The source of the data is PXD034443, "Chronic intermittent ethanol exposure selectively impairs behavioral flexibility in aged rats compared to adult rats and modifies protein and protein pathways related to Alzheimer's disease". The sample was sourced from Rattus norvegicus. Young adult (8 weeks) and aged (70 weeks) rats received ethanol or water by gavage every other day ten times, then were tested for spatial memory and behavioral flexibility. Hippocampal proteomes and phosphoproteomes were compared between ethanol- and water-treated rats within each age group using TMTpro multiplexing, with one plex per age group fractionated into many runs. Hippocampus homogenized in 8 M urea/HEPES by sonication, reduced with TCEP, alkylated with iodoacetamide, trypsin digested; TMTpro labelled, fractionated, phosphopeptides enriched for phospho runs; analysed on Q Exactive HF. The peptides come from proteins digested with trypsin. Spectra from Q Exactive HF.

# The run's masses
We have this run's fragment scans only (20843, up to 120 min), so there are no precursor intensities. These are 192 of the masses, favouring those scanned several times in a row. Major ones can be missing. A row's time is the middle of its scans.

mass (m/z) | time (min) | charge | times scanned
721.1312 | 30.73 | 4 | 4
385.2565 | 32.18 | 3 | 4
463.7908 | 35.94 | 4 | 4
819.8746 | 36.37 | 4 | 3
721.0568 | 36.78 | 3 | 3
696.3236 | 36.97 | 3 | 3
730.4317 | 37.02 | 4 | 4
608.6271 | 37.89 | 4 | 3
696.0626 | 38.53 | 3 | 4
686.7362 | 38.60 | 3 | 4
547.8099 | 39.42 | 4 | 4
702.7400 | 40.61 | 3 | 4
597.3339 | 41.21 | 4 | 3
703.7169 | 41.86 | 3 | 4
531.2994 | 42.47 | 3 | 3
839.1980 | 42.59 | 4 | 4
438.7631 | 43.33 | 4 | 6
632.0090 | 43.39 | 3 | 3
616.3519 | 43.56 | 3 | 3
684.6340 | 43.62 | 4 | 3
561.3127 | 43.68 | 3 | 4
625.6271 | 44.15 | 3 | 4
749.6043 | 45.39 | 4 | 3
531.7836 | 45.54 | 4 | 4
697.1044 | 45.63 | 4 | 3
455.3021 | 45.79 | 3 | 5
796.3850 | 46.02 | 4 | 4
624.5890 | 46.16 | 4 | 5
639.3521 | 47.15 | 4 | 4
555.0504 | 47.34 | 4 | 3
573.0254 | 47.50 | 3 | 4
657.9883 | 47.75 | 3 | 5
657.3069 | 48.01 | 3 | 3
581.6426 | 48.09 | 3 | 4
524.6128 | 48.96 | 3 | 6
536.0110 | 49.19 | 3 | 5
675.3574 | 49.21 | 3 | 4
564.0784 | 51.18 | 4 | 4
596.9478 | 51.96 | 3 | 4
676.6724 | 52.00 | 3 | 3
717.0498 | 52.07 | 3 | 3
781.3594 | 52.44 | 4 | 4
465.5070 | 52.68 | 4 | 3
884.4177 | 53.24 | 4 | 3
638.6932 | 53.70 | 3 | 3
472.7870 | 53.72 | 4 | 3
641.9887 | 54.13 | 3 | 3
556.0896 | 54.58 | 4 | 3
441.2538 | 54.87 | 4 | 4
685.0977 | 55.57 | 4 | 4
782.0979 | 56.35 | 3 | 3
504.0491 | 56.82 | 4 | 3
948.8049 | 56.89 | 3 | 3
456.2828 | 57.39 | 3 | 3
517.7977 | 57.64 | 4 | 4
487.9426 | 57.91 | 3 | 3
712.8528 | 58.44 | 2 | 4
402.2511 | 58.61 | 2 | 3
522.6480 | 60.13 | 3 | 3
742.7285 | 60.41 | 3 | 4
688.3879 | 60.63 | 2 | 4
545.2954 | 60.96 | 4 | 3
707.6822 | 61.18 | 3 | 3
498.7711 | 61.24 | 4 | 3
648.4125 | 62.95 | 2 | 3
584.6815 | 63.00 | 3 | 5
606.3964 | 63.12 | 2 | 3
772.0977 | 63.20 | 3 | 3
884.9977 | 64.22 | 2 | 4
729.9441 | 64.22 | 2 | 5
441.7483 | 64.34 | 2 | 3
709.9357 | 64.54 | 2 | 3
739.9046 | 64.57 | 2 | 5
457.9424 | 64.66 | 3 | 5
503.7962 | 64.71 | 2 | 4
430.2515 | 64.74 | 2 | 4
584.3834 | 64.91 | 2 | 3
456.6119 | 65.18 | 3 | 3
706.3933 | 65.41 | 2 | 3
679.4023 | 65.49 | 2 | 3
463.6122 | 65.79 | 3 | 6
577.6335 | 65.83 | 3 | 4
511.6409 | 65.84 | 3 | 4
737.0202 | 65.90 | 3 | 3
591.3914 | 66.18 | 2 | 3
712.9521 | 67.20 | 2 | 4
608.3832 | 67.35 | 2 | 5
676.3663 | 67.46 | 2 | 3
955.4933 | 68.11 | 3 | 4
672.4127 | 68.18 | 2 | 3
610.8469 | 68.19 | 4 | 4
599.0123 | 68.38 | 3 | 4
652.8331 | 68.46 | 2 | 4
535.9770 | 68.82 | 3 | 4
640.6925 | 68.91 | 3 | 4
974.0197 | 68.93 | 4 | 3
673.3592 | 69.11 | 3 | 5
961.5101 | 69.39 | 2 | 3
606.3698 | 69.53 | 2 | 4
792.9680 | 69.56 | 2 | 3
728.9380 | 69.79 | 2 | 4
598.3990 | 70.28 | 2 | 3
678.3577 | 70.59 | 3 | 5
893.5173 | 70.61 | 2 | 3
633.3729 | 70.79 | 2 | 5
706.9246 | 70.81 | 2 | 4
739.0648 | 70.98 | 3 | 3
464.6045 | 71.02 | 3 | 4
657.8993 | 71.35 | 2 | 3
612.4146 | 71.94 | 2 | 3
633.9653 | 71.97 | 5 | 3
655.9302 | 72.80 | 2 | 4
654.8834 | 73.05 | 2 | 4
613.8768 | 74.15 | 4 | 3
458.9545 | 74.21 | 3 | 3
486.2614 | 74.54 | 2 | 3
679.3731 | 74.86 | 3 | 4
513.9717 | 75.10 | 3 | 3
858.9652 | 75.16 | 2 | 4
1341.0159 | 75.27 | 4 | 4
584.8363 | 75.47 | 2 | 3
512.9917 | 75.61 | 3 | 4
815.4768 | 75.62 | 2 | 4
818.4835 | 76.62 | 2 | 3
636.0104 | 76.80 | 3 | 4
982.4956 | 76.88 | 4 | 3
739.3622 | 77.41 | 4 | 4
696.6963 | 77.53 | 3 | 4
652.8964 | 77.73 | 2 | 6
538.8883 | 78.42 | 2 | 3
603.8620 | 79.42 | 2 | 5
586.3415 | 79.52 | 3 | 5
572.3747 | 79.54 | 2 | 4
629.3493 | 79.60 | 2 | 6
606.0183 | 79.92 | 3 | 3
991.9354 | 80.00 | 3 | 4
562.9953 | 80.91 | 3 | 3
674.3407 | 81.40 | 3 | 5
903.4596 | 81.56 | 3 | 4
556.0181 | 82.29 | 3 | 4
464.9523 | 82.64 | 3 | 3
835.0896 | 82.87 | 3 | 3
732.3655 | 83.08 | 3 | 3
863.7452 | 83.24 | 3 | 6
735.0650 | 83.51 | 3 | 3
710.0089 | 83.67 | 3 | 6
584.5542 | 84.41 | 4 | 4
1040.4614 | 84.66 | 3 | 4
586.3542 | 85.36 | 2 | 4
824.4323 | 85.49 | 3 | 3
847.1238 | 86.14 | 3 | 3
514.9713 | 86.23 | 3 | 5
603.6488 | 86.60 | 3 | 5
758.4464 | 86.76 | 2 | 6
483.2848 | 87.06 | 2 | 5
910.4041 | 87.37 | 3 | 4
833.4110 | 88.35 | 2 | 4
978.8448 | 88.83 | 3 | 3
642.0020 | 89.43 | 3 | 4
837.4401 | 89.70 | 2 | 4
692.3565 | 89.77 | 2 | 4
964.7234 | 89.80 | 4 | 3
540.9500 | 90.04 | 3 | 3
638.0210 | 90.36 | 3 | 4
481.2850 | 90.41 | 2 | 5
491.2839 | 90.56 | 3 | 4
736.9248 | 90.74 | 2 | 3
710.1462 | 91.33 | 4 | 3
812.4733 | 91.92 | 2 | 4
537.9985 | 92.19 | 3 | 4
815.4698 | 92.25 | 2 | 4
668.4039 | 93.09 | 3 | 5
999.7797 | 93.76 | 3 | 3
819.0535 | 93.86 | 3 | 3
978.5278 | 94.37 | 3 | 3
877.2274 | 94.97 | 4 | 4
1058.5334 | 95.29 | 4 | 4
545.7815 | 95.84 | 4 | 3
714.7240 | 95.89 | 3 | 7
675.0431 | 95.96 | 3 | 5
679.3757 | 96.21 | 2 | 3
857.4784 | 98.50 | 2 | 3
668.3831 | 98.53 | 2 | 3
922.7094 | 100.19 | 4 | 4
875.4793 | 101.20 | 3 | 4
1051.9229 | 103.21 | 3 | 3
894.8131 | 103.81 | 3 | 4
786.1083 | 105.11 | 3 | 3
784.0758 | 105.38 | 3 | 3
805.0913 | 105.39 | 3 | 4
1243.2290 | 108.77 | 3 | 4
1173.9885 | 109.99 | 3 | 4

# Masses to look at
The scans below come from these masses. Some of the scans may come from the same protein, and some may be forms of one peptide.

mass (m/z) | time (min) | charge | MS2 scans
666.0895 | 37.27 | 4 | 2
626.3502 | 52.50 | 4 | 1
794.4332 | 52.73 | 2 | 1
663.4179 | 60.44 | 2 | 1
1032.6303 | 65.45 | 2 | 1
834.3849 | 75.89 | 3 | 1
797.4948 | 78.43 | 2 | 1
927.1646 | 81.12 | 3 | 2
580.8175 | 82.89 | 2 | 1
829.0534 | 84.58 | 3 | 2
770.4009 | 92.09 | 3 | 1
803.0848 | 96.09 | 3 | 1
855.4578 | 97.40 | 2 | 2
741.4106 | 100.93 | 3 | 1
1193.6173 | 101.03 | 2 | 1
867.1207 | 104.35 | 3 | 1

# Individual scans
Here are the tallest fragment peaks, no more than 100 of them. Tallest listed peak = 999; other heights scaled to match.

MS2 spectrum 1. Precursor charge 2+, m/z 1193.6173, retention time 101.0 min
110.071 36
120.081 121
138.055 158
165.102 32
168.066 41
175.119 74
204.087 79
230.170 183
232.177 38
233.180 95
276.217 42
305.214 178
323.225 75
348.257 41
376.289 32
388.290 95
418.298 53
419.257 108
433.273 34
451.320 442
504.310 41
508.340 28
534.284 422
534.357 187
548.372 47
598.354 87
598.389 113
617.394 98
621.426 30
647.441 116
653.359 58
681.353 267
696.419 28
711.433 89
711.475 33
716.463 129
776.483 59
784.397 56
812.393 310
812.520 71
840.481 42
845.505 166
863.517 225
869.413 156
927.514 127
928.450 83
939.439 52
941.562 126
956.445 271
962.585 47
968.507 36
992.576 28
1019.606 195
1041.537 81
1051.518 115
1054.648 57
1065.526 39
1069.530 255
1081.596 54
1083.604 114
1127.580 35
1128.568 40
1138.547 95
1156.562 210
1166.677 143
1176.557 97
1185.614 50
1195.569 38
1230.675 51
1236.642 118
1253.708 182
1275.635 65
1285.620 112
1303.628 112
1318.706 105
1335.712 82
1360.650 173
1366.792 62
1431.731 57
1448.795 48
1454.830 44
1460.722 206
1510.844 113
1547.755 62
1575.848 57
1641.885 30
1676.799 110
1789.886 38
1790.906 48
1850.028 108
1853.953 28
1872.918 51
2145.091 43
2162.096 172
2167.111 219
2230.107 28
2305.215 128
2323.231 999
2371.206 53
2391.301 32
Likeliest peptide: [TMTpro]-NDFMGSLSFGVSELM[Oxidation]K[TMTpro] (99%)
Peaks accounted for:
mz,ion
120.08,imm F
305.21,cleaved tag
419.26,b1
451.32,y1
534.28,b2
534.36,y2-CH4SO
598.35,y2
647.44,y3-CH4SO
653.36,a3
681.35,b3
711.43,y3
776.48,y4-CH4SO
784.40,a4
812.39,b4
840.48,y4
863.52,y5-CH4SO
869.41,b5
927.51,y5
928.45,a6
956.45,b6
962.59,y6-CH4SO
1019.61,y7-CH4SO
1041.54,a7
1051.52,b7-H2O
1069.53,b7
1083.60,y7
1128.57,a8
1138.55,b8-H2O
1156.56,b8
1166.68,y8-CH4SO
1230.68,y8
1253.71,y9-CH4SO
1275.64,a9
1285.62,b9-H2O
1303.63,b9
1360.65,b10
1366.79,y10-CH4SO
1510.84,y12-CH4SO
1641.89,y13-CH4SO

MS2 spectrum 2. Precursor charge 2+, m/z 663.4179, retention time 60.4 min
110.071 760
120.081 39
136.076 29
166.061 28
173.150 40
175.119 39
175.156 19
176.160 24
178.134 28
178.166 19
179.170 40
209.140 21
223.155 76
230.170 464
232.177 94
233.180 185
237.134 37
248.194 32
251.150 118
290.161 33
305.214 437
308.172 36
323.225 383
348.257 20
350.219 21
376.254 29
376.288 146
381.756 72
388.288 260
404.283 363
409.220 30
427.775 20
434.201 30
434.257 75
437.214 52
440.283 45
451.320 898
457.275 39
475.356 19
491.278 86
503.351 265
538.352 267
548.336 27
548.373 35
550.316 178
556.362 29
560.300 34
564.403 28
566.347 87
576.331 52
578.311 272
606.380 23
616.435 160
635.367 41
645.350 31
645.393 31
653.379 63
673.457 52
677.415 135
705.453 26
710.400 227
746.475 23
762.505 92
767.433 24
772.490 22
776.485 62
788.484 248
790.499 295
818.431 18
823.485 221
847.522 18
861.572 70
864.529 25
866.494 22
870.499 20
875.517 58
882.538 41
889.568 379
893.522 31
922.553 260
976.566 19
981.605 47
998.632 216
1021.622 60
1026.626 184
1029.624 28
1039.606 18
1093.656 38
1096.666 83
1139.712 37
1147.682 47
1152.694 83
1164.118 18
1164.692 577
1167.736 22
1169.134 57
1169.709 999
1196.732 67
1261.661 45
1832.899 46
Likeliest peptide: [TMTpro]-VVLGDSK[TMTpro] (99%)
Peaks accounted for:
mz,ion
305.21,cleaved tag
376.29,a1
404.28,b1
451.32,y1
475.36,a2
503.35,b2
538.35,y2
616.44,b3
635.37,y3-H2O
653.38,y3
673.46,b4
710.40,y4
788.48,b5
823.49,y5
847.52,a6
875.52,b6
922.55,y6

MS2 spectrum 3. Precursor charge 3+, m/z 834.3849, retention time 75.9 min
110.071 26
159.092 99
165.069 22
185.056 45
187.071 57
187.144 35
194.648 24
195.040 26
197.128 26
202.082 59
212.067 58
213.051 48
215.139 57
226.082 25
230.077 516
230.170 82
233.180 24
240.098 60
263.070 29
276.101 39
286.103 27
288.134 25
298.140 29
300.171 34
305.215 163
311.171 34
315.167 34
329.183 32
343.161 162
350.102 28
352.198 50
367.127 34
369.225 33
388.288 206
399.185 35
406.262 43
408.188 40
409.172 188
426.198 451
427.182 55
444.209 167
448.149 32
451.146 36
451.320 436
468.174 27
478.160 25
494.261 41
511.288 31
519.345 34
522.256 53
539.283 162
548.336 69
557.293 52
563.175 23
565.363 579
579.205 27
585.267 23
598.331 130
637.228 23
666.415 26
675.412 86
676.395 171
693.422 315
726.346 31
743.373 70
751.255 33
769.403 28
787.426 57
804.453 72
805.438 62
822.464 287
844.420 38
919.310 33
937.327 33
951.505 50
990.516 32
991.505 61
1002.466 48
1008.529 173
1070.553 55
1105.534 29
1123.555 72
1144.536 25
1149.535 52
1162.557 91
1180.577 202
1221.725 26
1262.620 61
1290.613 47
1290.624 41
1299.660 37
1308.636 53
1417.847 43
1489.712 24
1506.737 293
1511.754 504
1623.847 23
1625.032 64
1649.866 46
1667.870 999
Likeliest peptide: DNLTLWTSDM[Oxidation]QGDGEEQNK[TMTpro] (99%)
Peaks accounted for:
mz,ion
159.09,imm W
187.07,GE internal
187.14,LT-CO internal
197.13,LT-H2O internal
202.08,a2
212.07,b2-H2O
213.05,b2-NH3
215.14,LT internal
230.08,b2
263.07,DM[Oxidation] internal
276.10,M[Oxidation]Q internal
288.13,WT internal
300.17,LW internal
305.22,cleaved tag
311.17,NLT-H2O internal
315.17,a3
329.18,NLT internal
343.16,b3
350.10,SDM[Oxidation] internal
426.20,b4-H2O
427.18,b4-NH3
444.21,b4
448.15,DM[Oxidation]QG internal
451.32,y1
478.16,SDM[Oxidation]Q internal
539.28,b5-H2O
548.34,y2-NH3
557.29,b5
565.36,y2
675.41,y3-H2O
676.40,y3-NH3
693.42,y3
726.35,b6-NH3
743.37,b6
804.45,y4-H2O
805.44,y4-NH3
822.46,y4
844.42,b7
951.51,y5
990.52,y6-H2O
991.51,y6-NH3
1008.53,y6
1123.56,y7
1162.56,y8-H2O
1180.58,y8
1290.62,y9-H2O
1308.64,y9

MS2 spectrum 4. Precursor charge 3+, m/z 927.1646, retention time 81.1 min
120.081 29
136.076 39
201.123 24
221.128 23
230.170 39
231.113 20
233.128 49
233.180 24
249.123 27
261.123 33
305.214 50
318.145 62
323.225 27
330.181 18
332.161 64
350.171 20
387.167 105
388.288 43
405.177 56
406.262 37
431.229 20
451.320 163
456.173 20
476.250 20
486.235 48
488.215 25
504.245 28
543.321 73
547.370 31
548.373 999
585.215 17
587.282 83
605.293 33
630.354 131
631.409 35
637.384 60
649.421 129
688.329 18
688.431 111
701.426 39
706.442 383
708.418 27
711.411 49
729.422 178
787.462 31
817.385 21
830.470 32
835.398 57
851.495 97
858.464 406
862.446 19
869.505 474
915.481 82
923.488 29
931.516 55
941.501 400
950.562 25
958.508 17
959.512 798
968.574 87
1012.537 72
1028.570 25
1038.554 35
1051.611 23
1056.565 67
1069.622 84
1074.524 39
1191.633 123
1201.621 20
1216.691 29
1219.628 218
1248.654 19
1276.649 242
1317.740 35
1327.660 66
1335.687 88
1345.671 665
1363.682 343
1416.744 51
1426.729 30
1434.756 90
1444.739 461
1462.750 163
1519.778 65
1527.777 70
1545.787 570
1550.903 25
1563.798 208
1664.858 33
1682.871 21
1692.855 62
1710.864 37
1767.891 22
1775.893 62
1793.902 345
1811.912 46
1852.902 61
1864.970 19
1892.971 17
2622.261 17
Likeliest peptide: no reliable match

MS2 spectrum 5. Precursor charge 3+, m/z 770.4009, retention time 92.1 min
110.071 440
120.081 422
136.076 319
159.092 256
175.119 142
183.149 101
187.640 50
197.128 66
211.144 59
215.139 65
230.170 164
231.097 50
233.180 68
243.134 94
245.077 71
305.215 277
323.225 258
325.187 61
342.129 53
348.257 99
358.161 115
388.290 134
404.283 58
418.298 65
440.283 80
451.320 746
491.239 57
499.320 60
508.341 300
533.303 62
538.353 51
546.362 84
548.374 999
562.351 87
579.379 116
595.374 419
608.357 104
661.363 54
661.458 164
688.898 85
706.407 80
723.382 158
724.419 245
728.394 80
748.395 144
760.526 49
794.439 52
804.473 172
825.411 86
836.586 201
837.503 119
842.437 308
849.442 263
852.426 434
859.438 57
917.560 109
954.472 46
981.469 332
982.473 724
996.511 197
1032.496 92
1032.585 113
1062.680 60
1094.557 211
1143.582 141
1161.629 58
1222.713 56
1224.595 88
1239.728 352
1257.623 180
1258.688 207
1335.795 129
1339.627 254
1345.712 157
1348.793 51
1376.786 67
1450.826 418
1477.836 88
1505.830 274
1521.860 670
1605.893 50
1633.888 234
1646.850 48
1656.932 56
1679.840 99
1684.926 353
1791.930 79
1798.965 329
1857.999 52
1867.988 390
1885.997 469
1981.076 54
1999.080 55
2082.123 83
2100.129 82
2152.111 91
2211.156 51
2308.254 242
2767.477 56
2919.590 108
Likeliest peptide: no reliable match

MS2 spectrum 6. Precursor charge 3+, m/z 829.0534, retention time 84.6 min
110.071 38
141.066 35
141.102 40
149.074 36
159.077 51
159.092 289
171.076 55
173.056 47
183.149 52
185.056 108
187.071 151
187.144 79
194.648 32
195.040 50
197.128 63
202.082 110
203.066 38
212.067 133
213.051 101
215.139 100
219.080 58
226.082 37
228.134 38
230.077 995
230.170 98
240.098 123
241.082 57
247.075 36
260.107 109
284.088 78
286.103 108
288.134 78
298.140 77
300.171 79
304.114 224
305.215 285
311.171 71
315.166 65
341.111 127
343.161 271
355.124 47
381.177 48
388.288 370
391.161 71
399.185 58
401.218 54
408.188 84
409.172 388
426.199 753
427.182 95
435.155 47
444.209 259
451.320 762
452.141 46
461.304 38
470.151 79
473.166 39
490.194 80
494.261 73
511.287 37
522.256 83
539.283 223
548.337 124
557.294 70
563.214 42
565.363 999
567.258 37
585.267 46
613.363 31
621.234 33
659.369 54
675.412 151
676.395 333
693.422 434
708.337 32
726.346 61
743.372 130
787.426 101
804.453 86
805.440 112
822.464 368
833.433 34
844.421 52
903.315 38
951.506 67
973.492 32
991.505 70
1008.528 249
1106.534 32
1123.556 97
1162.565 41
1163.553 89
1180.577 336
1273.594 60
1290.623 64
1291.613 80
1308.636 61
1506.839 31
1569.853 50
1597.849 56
Compared with scan 3, this peptide measures about 15.99 Da lighter. Recurring here: that scan's y2, y3, y4, y5, y6, y7, y8 and y9.
Likeliest peptide: DNLTLWTSDMQGDGEEQNK[TMTpro] (99%)
Peaks accounted for:
mz,ion
159.08,GE-CO internal
159.09,imm W
173.06,GD internal
185.06,SD-H2O internal
187.07,GE internal
187.14,LT-CO internal
197.13,LT-H2O internal
202.08,a2
203.07,SD internal
212.07,b2-H2O
213.05,b2-NH3
215.14,LT internal
219.08,DM-CO internal
228.13,NL internal
230.08,b2
247.08,DM internal
260.11,MQ internal
286.10,TSD-H2O internal
288.13,WT internal
300.17,LW internal
304.11,TSD internal
305.22,cleaved tag
315.17,a3
343.16,b3
401.22,TLW internal
426.20,b4-H2O
427.18,b4-NH3
435.16,TSDM internal
444.21,b4
451.32,y1
490.19,WTSD internal
539.28,b5-H2O
548.34,y2-NH3
557.29,b5
565.36,y2
675.41,y3-H2O
676.40,y3-NH3
693.42,y3
726.35,b6-NH3
743.37,b6
804.45,y4-H2O
805.44,y4-NH3
822.46,y4
844.42,b7
951.51,y5
991.51,y6-NH3
1008.53,y6
1106.53,y7-NH3
1123.56,y7
1162.57,y8-H2O
1163.55,y8-NH3
1180.58,y8
1290.62,y9-H2O
1291.61,y9-NH3
1308.64,y9

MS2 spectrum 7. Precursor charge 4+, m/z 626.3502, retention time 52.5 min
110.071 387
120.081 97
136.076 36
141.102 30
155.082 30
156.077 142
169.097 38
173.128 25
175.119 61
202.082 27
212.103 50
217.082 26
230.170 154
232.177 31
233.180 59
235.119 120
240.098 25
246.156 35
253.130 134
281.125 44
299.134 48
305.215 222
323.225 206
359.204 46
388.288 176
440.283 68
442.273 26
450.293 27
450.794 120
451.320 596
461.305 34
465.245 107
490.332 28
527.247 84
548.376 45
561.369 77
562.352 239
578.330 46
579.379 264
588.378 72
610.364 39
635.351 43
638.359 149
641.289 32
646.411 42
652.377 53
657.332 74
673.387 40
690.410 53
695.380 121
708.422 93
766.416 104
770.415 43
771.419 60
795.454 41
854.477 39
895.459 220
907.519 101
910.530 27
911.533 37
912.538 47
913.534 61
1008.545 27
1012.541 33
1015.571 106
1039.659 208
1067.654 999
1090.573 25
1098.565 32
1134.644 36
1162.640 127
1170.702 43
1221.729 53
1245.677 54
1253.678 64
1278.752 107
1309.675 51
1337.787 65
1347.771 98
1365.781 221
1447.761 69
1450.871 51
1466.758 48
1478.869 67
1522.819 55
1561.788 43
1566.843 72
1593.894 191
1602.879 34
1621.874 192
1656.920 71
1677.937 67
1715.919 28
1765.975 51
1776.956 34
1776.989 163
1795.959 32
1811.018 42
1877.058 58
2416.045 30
Likeliest peptide: [TMTpro]-C[Carbamidomethyl]IGK[TMTpro]PGGSLDNSEQK[TMTpro] (99%)
Peaks accounted for:
mz,ion
202.08,GGS internal
212.10,PGG internal
299.13,PGGS internal
305.22,cleaved tag
451.32,y1
465.25,b1
527.25,PGGSLD internal
561.37,y2-H2O
562.35,y2-NH3
578.33,b2
579.38,y2
635.35,b3
690.41,y3-H2O
708.42,y3
795.45,y4
854.48,b11++
1039.66,a4
1067.65,b4
1221.73,b6
1278.75,b7
1337.79,a8
1347.77,b8-H2O
1365.78,b8
1450.87,a9
1478.87,b9
1593.89,b10
1776.96,b12-H2O

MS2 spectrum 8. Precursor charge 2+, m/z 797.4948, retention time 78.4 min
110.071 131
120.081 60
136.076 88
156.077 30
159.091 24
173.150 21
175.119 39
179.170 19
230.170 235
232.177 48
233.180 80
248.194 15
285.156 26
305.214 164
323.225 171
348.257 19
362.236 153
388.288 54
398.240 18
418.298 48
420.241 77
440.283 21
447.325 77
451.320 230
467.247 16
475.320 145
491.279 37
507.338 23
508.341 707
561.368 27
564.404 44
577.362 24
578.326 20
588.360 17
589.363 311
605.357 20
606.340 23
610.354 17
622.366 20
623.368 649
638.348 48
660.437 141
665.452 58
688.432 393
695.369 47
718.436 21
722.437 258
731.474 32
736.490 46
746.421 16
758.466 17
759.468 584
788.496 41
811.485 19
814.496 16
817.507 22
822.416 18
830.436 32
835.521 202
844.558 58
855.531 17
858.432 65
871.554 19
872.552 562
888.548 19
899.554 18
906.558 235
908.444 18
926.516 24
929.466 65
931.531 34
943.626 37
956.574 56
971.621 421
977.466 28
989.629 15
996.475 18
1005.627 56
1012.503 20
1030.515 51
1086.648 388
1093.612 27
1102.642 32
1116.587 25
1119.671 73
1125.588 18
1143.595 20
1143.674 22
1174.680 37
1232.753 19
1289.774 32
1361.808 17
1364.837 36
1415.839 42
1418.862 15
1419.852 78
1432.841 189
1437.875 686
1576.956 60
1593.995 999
Likeliest peptide: [TMTpro]-GINVALVN[Deamidated]GK[TMTpro] (99%)
Peaks accounted for:
mz,ion
285.16,NVA internal
305.21,cleaved tag
362.24,b1
398.24,INVA internal
447.33,a2
451.32,y1
475.32,b2
508.34,y2
561.37,a3
589.36,b3
605.36,y3-H2O
606.34,y3-NH3
623.37,y3
660.44,a4
688.43,b4
722.44,y4
731.47,a5
759.47,b5
788.50,precursor-H2O++
835.52,y5
844.56,a6
855.53,b6-NH3
872.55,b6
906.56,y6
943.63,a7
971.62,b7
1005.63,y7
1086.65,b8
1102.64,y8-NH3
1119.67,y8
1143.67,b9
1232.75,y9

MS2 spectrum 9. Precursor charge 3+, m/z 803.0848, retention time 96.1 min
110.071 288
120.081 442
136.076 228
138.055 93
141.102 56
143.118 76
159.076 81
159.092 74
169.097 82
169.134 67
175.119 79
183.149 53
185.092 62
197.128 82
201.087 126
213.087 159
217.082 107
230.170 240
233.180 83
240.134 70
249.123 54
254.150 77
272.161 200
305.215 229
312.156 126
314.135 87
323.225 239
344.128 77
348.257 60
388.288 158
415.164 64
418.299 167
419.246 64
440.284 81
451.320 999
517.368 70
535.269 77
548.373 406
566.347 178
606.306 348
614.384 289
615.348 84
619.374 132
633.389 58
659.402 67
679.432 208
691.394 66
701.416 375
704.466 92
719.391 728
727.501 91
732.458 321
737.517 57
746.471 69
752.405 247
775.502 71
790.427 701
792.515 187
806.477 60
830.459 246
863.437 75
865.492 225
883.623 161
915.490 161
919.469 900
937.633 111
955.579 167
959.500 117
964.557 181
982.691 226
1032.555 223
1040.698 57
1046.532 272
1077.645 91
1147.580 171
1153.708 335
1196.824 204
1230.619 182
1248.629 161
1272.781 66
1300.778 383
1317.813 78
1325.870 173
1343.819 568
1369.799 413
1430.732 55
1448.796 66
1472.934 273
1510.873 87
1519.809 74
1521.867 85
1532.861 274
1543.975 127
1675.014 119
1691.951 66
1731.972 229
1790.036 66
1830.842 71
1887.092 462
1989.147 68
Likeliest peptide: [TMTpro]-DDAIAELDTLSEESYK[TMTpro] (99%)
Peaks accounted for:
mz,ion
136.08,imm Y
305.22,cleaved tag
451.32,y1
535.27,b2
606.31,b3
614.38,y2
691.39,a4
701.42,y3
719.39,b4
790.43,b5
830.46,y4
919.47,b6
959.50,y5
1032.56,b7
1046.53,y6
1147.58,b8
1230.62,b9-H2O
1248.63,b9
1430.73,b11-H2O

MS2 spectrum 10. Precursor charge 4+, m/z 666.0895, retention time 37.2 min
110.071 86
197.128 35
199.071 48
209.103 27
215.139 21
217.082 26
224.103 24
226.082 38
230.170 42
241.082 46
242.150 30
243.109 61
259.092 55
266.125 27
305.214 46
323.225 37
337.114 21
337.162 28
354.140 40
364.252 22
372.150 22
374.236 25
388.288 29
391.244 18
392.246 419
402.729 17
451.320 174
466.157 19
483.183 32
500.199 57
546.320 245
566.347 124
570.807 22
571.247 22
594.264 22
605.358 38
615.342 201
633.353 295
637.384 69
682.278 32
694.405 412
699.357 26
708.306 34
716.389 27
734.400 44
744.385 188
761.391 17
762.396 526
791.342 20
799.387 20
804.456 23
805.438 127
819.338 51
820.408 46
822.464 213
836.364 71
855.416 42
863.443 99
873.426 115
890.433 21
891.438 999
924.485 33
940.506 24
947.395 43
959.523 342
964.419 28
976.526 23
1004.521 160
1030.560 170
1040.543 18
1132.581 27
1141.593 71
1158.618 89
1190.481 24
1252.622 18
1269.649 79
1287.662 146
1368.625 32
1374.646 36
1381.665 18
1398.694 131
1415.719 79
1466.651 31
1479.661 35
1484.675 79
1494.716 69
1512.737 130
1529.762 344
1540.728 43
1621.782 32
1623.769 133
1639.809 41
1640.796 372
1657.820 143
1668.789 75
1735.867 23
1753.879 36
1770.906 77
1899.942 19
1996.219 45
Likeliest peptide: [TMTpro]-SPGSEEIQNQEQAHQGADK[TMTpro] (99%)
Peaks accounted for:
mz,ion
110.07,imm H
199.07,SE-H2O internal
209.10,AH internal
217.08,SE internal
241.08,EE-H2O internal
242.15,IQ internal
243.11,QN internal
259.09,EE internal
266.13,HQ internal
305.21,cleaved tag
337.16,QAH internal
354.14,NQE-H2O internal
364.25,a1
372.15,NQE internal
392.25,b1
402.73,y5-H2O++
451.32,y1
500.20,PGSEE internal
546.32,b3
566.35,y2
570.81,y8-H2O++
605.36,a4
615.34,b4-H2O
633.35,b4
637.38,y3
694.41,y4
699.36,y10-H2O++
734.40,a5
744.39,b5-H2O
762.40,b5
804.46,y5-H2O
805.44,y5-NH3
820.41,y12-H2O++
822.46,y5
863.44,a6
873.43,b6-H2O
891.44,b6
959.52,y6
976.53,a7
1004.52,b7
1030.56,y7
1132.58,b8
1141.59,y8-NH3
1158.62,y8
1269.65,y9-H2O
1287.66,y9
1398.69,y10-NH3
1415.72,y10
1512.74,y11-NH3
1529.76,y11
1639.81,y12-H2O
1640.80,y12-NH3
1657.82,y12
1753.88,y13-NH3
1770.91,y13
1899.94,y14

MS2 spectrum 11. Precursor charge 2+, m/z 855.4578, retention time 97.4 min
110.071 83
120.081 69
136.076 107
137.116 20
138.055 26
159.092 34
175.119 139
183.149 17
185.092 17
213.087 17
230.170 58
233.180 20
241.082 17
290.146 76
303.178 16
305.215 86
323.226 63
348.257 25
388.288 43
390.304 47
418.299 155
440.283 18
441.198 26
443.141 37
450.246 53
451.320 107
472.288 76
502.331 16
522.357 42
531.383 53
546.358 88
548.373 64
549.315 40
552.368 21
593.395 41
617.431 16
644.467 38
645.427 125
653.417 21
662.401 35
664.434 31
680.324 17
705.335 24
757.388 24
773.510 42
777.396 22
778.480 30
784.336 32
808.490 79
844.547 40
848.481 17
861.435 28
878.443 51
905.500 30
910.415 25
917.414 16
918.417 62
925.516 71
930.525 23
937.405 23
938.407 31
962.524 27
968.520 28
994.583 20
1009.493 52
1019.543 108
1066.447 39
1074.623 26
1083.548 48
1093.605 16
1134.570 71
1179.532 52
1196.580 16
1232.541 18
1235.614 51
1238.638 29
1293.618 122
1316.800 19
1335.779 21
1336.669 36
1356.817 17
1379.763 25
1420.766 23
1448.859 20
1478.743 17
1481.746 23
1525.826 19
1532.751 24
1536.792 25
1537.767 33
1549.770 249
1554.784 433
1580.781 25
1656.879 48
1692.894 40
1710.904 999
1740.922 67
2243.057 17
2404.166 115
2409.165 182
Likeliest peptide: [TMTpro]-ILLEALTC[Carbamidomethyl]SDDR (90%)
Peaks accounted for:
mz,ion
175.12,y1
290.15,y2
305.22,cleaved tag
390.30,a1
418.30,b1
531.38,b2
644.47,b3
773.51,b4
844.55,b5
937.41,y8
1066.45,y9
1179.53,y10
1420.77,b10
Likely interfering peptide: [TMTpro]-DVEETLLQVAQDPDC[Carbamidomethyl]GDVVR [z=3] - y6 705.34, b4 777.40, b5 878.44, y8 917.41

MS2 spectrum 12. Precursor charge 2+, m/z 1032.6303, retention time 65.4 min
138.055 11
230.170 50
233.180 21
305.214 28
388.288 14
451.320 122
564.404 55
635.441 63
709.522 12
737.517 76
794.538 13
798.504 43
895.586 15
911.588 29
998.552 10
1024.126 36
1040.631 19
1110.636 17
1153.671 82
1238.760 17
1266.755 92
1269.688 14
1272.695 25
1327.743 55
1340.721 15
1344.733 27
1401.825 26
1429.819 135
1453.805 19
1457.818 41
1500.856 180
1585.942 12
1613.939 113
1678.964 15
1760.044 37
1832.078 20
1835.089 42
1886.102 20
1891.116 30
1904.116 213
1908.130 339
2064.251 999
Likeliest peptide: [TMTpro]-K[TMTpro]GTEELYAIK[TMTpro] (99%)
Peaks accounted for:
mz,ion
305.21,cleaved tag
451.32,y1
564.40,y2
635.44,y3
709.52,a1
737.52,b1
794.54,b2
798.50,y4
895.59,b3
911.59,y5
1040.63,y6
1153.67,b5
1238.76,a6
1266.76,b6
1327.74,y9
1401.83,a7
1429.82,b7
1500.86,b8
1585.94,a9
1613.94,b9
2064.25,precursor

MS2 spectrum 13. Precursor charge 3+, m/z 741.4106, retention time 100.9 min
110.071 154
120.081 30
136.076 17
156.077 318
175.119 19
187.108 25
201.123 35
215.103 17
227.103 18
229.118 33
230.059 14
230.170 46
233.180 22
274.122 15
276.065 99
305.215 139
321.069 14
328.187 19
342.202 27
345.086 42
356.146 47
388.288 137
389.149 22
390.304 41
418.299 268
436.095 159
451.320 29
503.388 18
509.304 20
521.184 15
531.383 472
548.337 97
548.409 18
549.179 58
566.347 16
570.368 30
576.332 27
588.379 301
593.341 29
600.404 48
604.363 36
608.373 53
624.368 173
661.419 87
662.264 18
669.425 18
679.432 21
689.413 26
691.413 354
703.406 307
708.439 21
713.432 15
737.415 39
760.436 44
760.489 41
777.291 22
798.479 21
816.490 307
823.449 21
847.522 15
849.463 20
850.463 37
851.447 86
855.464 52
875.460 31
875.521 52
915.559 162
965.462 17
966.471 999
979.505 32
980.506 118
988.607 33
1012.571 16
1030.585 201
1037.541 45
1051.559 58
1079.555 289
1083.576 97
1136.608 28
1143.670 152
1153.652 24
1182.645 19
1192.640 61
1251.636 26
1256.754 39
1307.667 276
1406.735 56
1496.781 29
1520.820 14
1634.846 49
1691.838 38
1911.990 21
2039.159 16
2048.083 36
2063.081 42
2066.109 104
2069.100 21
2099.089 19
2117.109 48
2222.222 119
Likeliest peptide: [TMTpro]-LIC[Carbamidomethyl]C[Carbamidomethyl]DILDVLDK[TMTpro]H (99%)
Peaks accounted for:
mz,ion
110.07,imm H
156.08,y1
187.11,DV-CO internal
201.12,DI-CO internal
215.10,DV internal
229.12,DI internal
274.12,IC[Carbamidomethyl] internal
276.07,C[Carbamidomethyl]D internal
305.22,cleaved tag
321.07,C[Carbamidomethyl]C[Carbamidomethyl] internal
328.19,LDV internal
342.20,DIL internal
389.15,C[Carbamidomethyl]DI internal
390.30,a1
418.30,b1
436.10,C[Carbamidomethyl]C[Carbamidomethyl]D internal
503.39,a2
531.38,b2
548.34,DK[TMTpro] internal
549.18,IC[Carbamidomethyl]C[Carbamidomethyl]D internal
570.37,y2-H2O
588.38,y2
661.42,LDK[TMTpro] internal
691.41,b3
703.41,y3
760.49,VLDK[TMTpro] internal
798.48,y4-H2O
816.49,y4
823.45,a4
851.45,b4
915.56,y5
966.47,b5
1012.57,y6-H2O
1030.59,y6
1051.56,a6
1079.56,b6
1143.67,y7
1192.64,b7
1256.75,y8
1307.67,b8
1406.74,b9
1634.85,b11
1691.84,y11
2222.22,precursor

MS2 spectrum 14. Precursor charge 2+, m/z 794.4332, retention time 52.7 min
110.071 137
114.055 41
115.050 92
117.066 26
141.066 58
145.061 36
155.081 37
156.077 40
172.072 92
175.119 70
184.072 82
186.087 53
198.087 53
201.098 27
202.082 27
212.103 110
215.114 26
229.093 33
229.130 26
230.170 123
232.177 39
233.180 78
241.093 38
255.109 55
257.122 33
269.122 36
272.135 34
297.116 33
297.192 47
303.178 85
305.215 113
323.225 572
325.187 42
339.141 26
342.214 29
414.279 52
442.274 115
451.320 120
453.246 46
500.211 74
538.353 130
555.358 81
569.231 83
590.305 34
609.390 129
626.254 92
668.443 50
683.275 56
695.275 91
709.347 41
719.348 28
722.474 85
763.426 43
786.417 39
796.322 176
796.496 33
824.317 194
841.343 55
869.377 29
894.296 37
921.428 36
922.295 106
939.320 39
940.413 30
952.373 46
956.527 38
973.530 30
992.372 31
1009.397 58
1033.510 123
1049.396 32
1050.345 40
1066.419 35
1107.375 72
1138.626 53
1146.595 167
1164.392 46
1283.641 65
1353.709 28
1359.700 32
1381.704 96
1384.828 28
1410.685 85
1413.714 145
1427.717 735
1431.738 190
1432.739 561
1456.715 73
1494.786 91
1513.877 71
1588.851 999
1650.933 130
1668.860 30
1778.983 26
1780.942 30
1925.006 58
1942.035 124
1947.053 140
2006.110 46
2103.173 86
Likeliest peptide: [TMTpro]-HLLQC[Carbamidomethyl]LSEQR (90%)
Peaks accounted for:
mz,ion
110.07,imm H
175.12,y1
303.18,y2
305.22,cleaved tag
414.28,a1
442.27,b1
555.36,b2
668.44,b3
796.50,b4
956.53,b5
1033.51,y8
1146.60,y9

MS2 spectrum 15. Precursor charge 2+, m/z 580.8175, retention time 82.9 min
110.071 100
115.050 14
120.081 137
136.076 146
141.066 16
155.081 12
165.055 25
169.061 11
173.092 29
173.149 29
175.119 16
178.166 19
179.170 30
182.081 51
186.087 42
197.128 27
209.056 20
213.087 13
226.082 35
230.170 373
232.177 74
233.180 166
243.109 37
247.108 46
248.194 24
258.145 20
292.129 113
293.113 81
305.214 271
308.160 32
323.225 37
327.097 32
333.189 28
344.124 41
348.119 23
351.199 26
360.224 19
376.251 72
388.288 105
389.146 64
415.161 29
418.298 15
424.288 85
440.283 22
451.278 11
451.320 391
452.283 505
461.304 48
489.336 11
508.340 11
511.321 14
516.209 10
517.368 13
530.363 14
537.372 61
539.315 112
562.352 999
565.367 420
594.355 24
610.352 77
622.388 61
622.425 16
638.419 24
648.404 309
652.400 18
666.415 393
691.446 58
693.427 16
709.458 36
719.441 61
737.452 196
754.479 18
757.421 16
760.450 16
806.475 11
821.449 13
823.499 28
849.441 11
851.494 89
Likeliest peptide: [TMTpro]-FITANQY (98%)
Peaks accounted for:
mz,ion
120.08,imm F
136.08,imm Y
182.08,y1
292.13,y2-H2O
293.11,y2-NH3
305.21,cleaved tag
424.29,a1
452.28,b1
537.37,a2
565.37,b2
638.42,a3
648.40,b3-H2O
666.42,b3
709.46,a4
719.44,b4-H2O
737.45,b4
823.50,a5
851.49,b5

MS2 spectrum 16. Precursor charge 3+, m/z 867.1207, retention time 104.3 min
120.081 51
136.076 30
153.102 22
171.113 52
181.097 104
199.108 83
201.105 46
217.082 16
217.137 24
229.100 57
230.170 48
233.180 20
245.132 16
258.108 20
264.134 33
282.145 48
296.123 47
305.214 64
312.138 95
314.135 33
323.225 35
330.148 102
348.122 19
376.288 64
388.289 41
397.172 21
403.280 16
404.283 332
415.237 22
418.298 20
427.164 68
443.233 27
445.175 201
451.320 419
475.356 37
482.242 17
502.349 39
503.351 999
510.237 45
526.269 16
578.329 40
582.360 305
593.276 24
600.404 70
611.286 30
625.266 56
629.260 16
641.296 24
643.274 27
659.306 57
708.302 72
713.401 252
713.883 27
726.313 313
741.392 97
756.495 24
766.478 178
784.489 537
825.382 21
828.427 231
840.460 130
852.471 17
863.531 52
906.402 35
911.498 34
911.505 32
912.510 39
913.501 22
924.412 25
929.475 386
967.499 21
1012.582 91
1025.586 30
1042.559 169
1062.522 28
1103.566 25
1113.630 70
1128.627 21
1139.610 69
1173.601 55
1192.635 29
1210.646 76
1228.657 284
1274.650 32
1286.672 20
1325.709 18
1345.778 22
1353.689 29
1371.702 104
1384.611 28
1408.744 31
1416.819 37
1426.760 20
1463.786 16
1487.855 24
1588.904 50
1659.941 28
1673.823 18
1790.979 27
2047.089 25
Likeliest peptide: [TMTpro]-VVPPSPMTDPTMLTDMMK[TMTpro] (99%)
Peaks accounted for:
mz,ion
171.11,PT-CO internal
181.10,PT-H2O internal
199.11,PT internal
201.11,PM-CO internal
217.08,TD internal
217.14,ML-CO internal
229.10,PM internal
245.13,ML internal
264.13,PPS-H2O internal
282.15,PPS internal
296.12,TDP-H2O internal
305.21,cleaved tag
312.14,PMT-H2O internal
314.14,TDP internal
330.15,PMT internal
348.12,MTD internal
376.29,a1
404.28,b1
443.23,PTML internal
445.18,PMTD internal
451.32,y1
475.36,a2
503.35,b2
510.24,PPSPM internal
582.36,y2
600.40,b3
611.29,PPSPMT internal
629.26,PSPMTD internal
643.27,PMTDPT internal
659.31,PTMLTD internal
713.40,y3
756.50,a5
766.48,b5-H2O
784.49,b5
828.43,y4
863.53,b6-H2O
929.48,y5
1012.58,b7
1042.56,y6
1113.63,b8
1173.60,y7
1210.65,b9-H2O
1228.66,b9
1274.65,y8
1325.71,b10
1353.69,y9-H2O
1371.70,y9
1408.74,b11-H2O
1426.76,b11

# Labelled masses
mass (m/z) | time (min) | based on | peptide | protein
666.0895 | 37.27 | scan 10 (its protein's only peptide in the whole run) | [TMTpro]-SPGSEEIQNQEQAHQGADK[TMTpro] | Sytl5 (rests on one peptide)
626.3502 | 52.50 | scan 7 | [TMTpro]-C[Carbamidomethyl]IGK[TMTpro]PGGSLDNSEQK[TMTpro] | Timm13
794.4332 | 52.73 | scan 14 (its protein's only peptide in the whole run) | [TMTpro]-HLLQC[Carbamidomethyl]LSEQR | Zbtb18 (rests on one peptide)
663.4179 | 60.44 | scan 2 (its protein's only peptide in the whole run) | [TMTpro]-VVLGDSK[TMTpro] | Smcr8 (rests on one peptide)
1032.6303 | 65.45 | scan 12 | [TMTpro]-K[TMTpro]GTEELYAIK[TMTpro] | Prkca
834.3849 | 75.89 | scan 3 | DNLTLWTSDM[Oxidation]QGDGEEQNK[TMTpro] | Ywhae
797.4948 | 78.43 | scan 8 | [TMTpro]-GINVALVN[Deamidated]GK[TMTpro] | Fam3c
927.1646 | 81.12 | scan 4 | unknown | -
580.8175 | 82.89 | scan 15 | [TMTpro]-FITANQY | Tspan7
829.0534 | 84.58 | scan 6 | DNLTLWTSDMQGDGEEQNK[TMTpro] | Ywhae
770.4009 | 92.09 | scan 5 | unknown | -
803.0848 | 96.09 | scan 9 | [TMTpro]-DDAIAELDTLSEESYK[TMTpro] | Ywhae
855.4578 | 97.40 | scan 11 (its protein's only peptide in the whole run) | [TMTpro]-ILLEALTC[Carbamidomethyl]SDDR | Trhde (rests on one peptide)
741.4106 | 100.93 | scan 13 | [TMTpro]-LIC[Carbamidomethyl]C[Carbamidomethyl]DILDVLDK[TMTpro]H | Ywhae
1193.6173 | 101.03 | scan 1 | [TMTpro]-NDFMGSLSFGVSELM[Oxidation]K[TMTpro] | Prkca
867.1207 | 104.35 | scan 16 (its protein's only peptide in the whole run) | [TMTpro]-VVPPSPMTDPTMLTDMMK[TMTpro] | Emc3 (rests on one peptide)

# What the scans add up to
- Scans 1 and 12: 2 peptides of Protein kinase C alpha type (Prkca, P05696). These scans cover residues 253-268 and 359-368 of its 672 residues.
- Scans 3, 6, 9 and 13: 3 peptides of 14-3-3 protein epsilon (Ywhae, P62260). These scans cover residues 95-107, 200-215 and 226-244 of its 255 residues.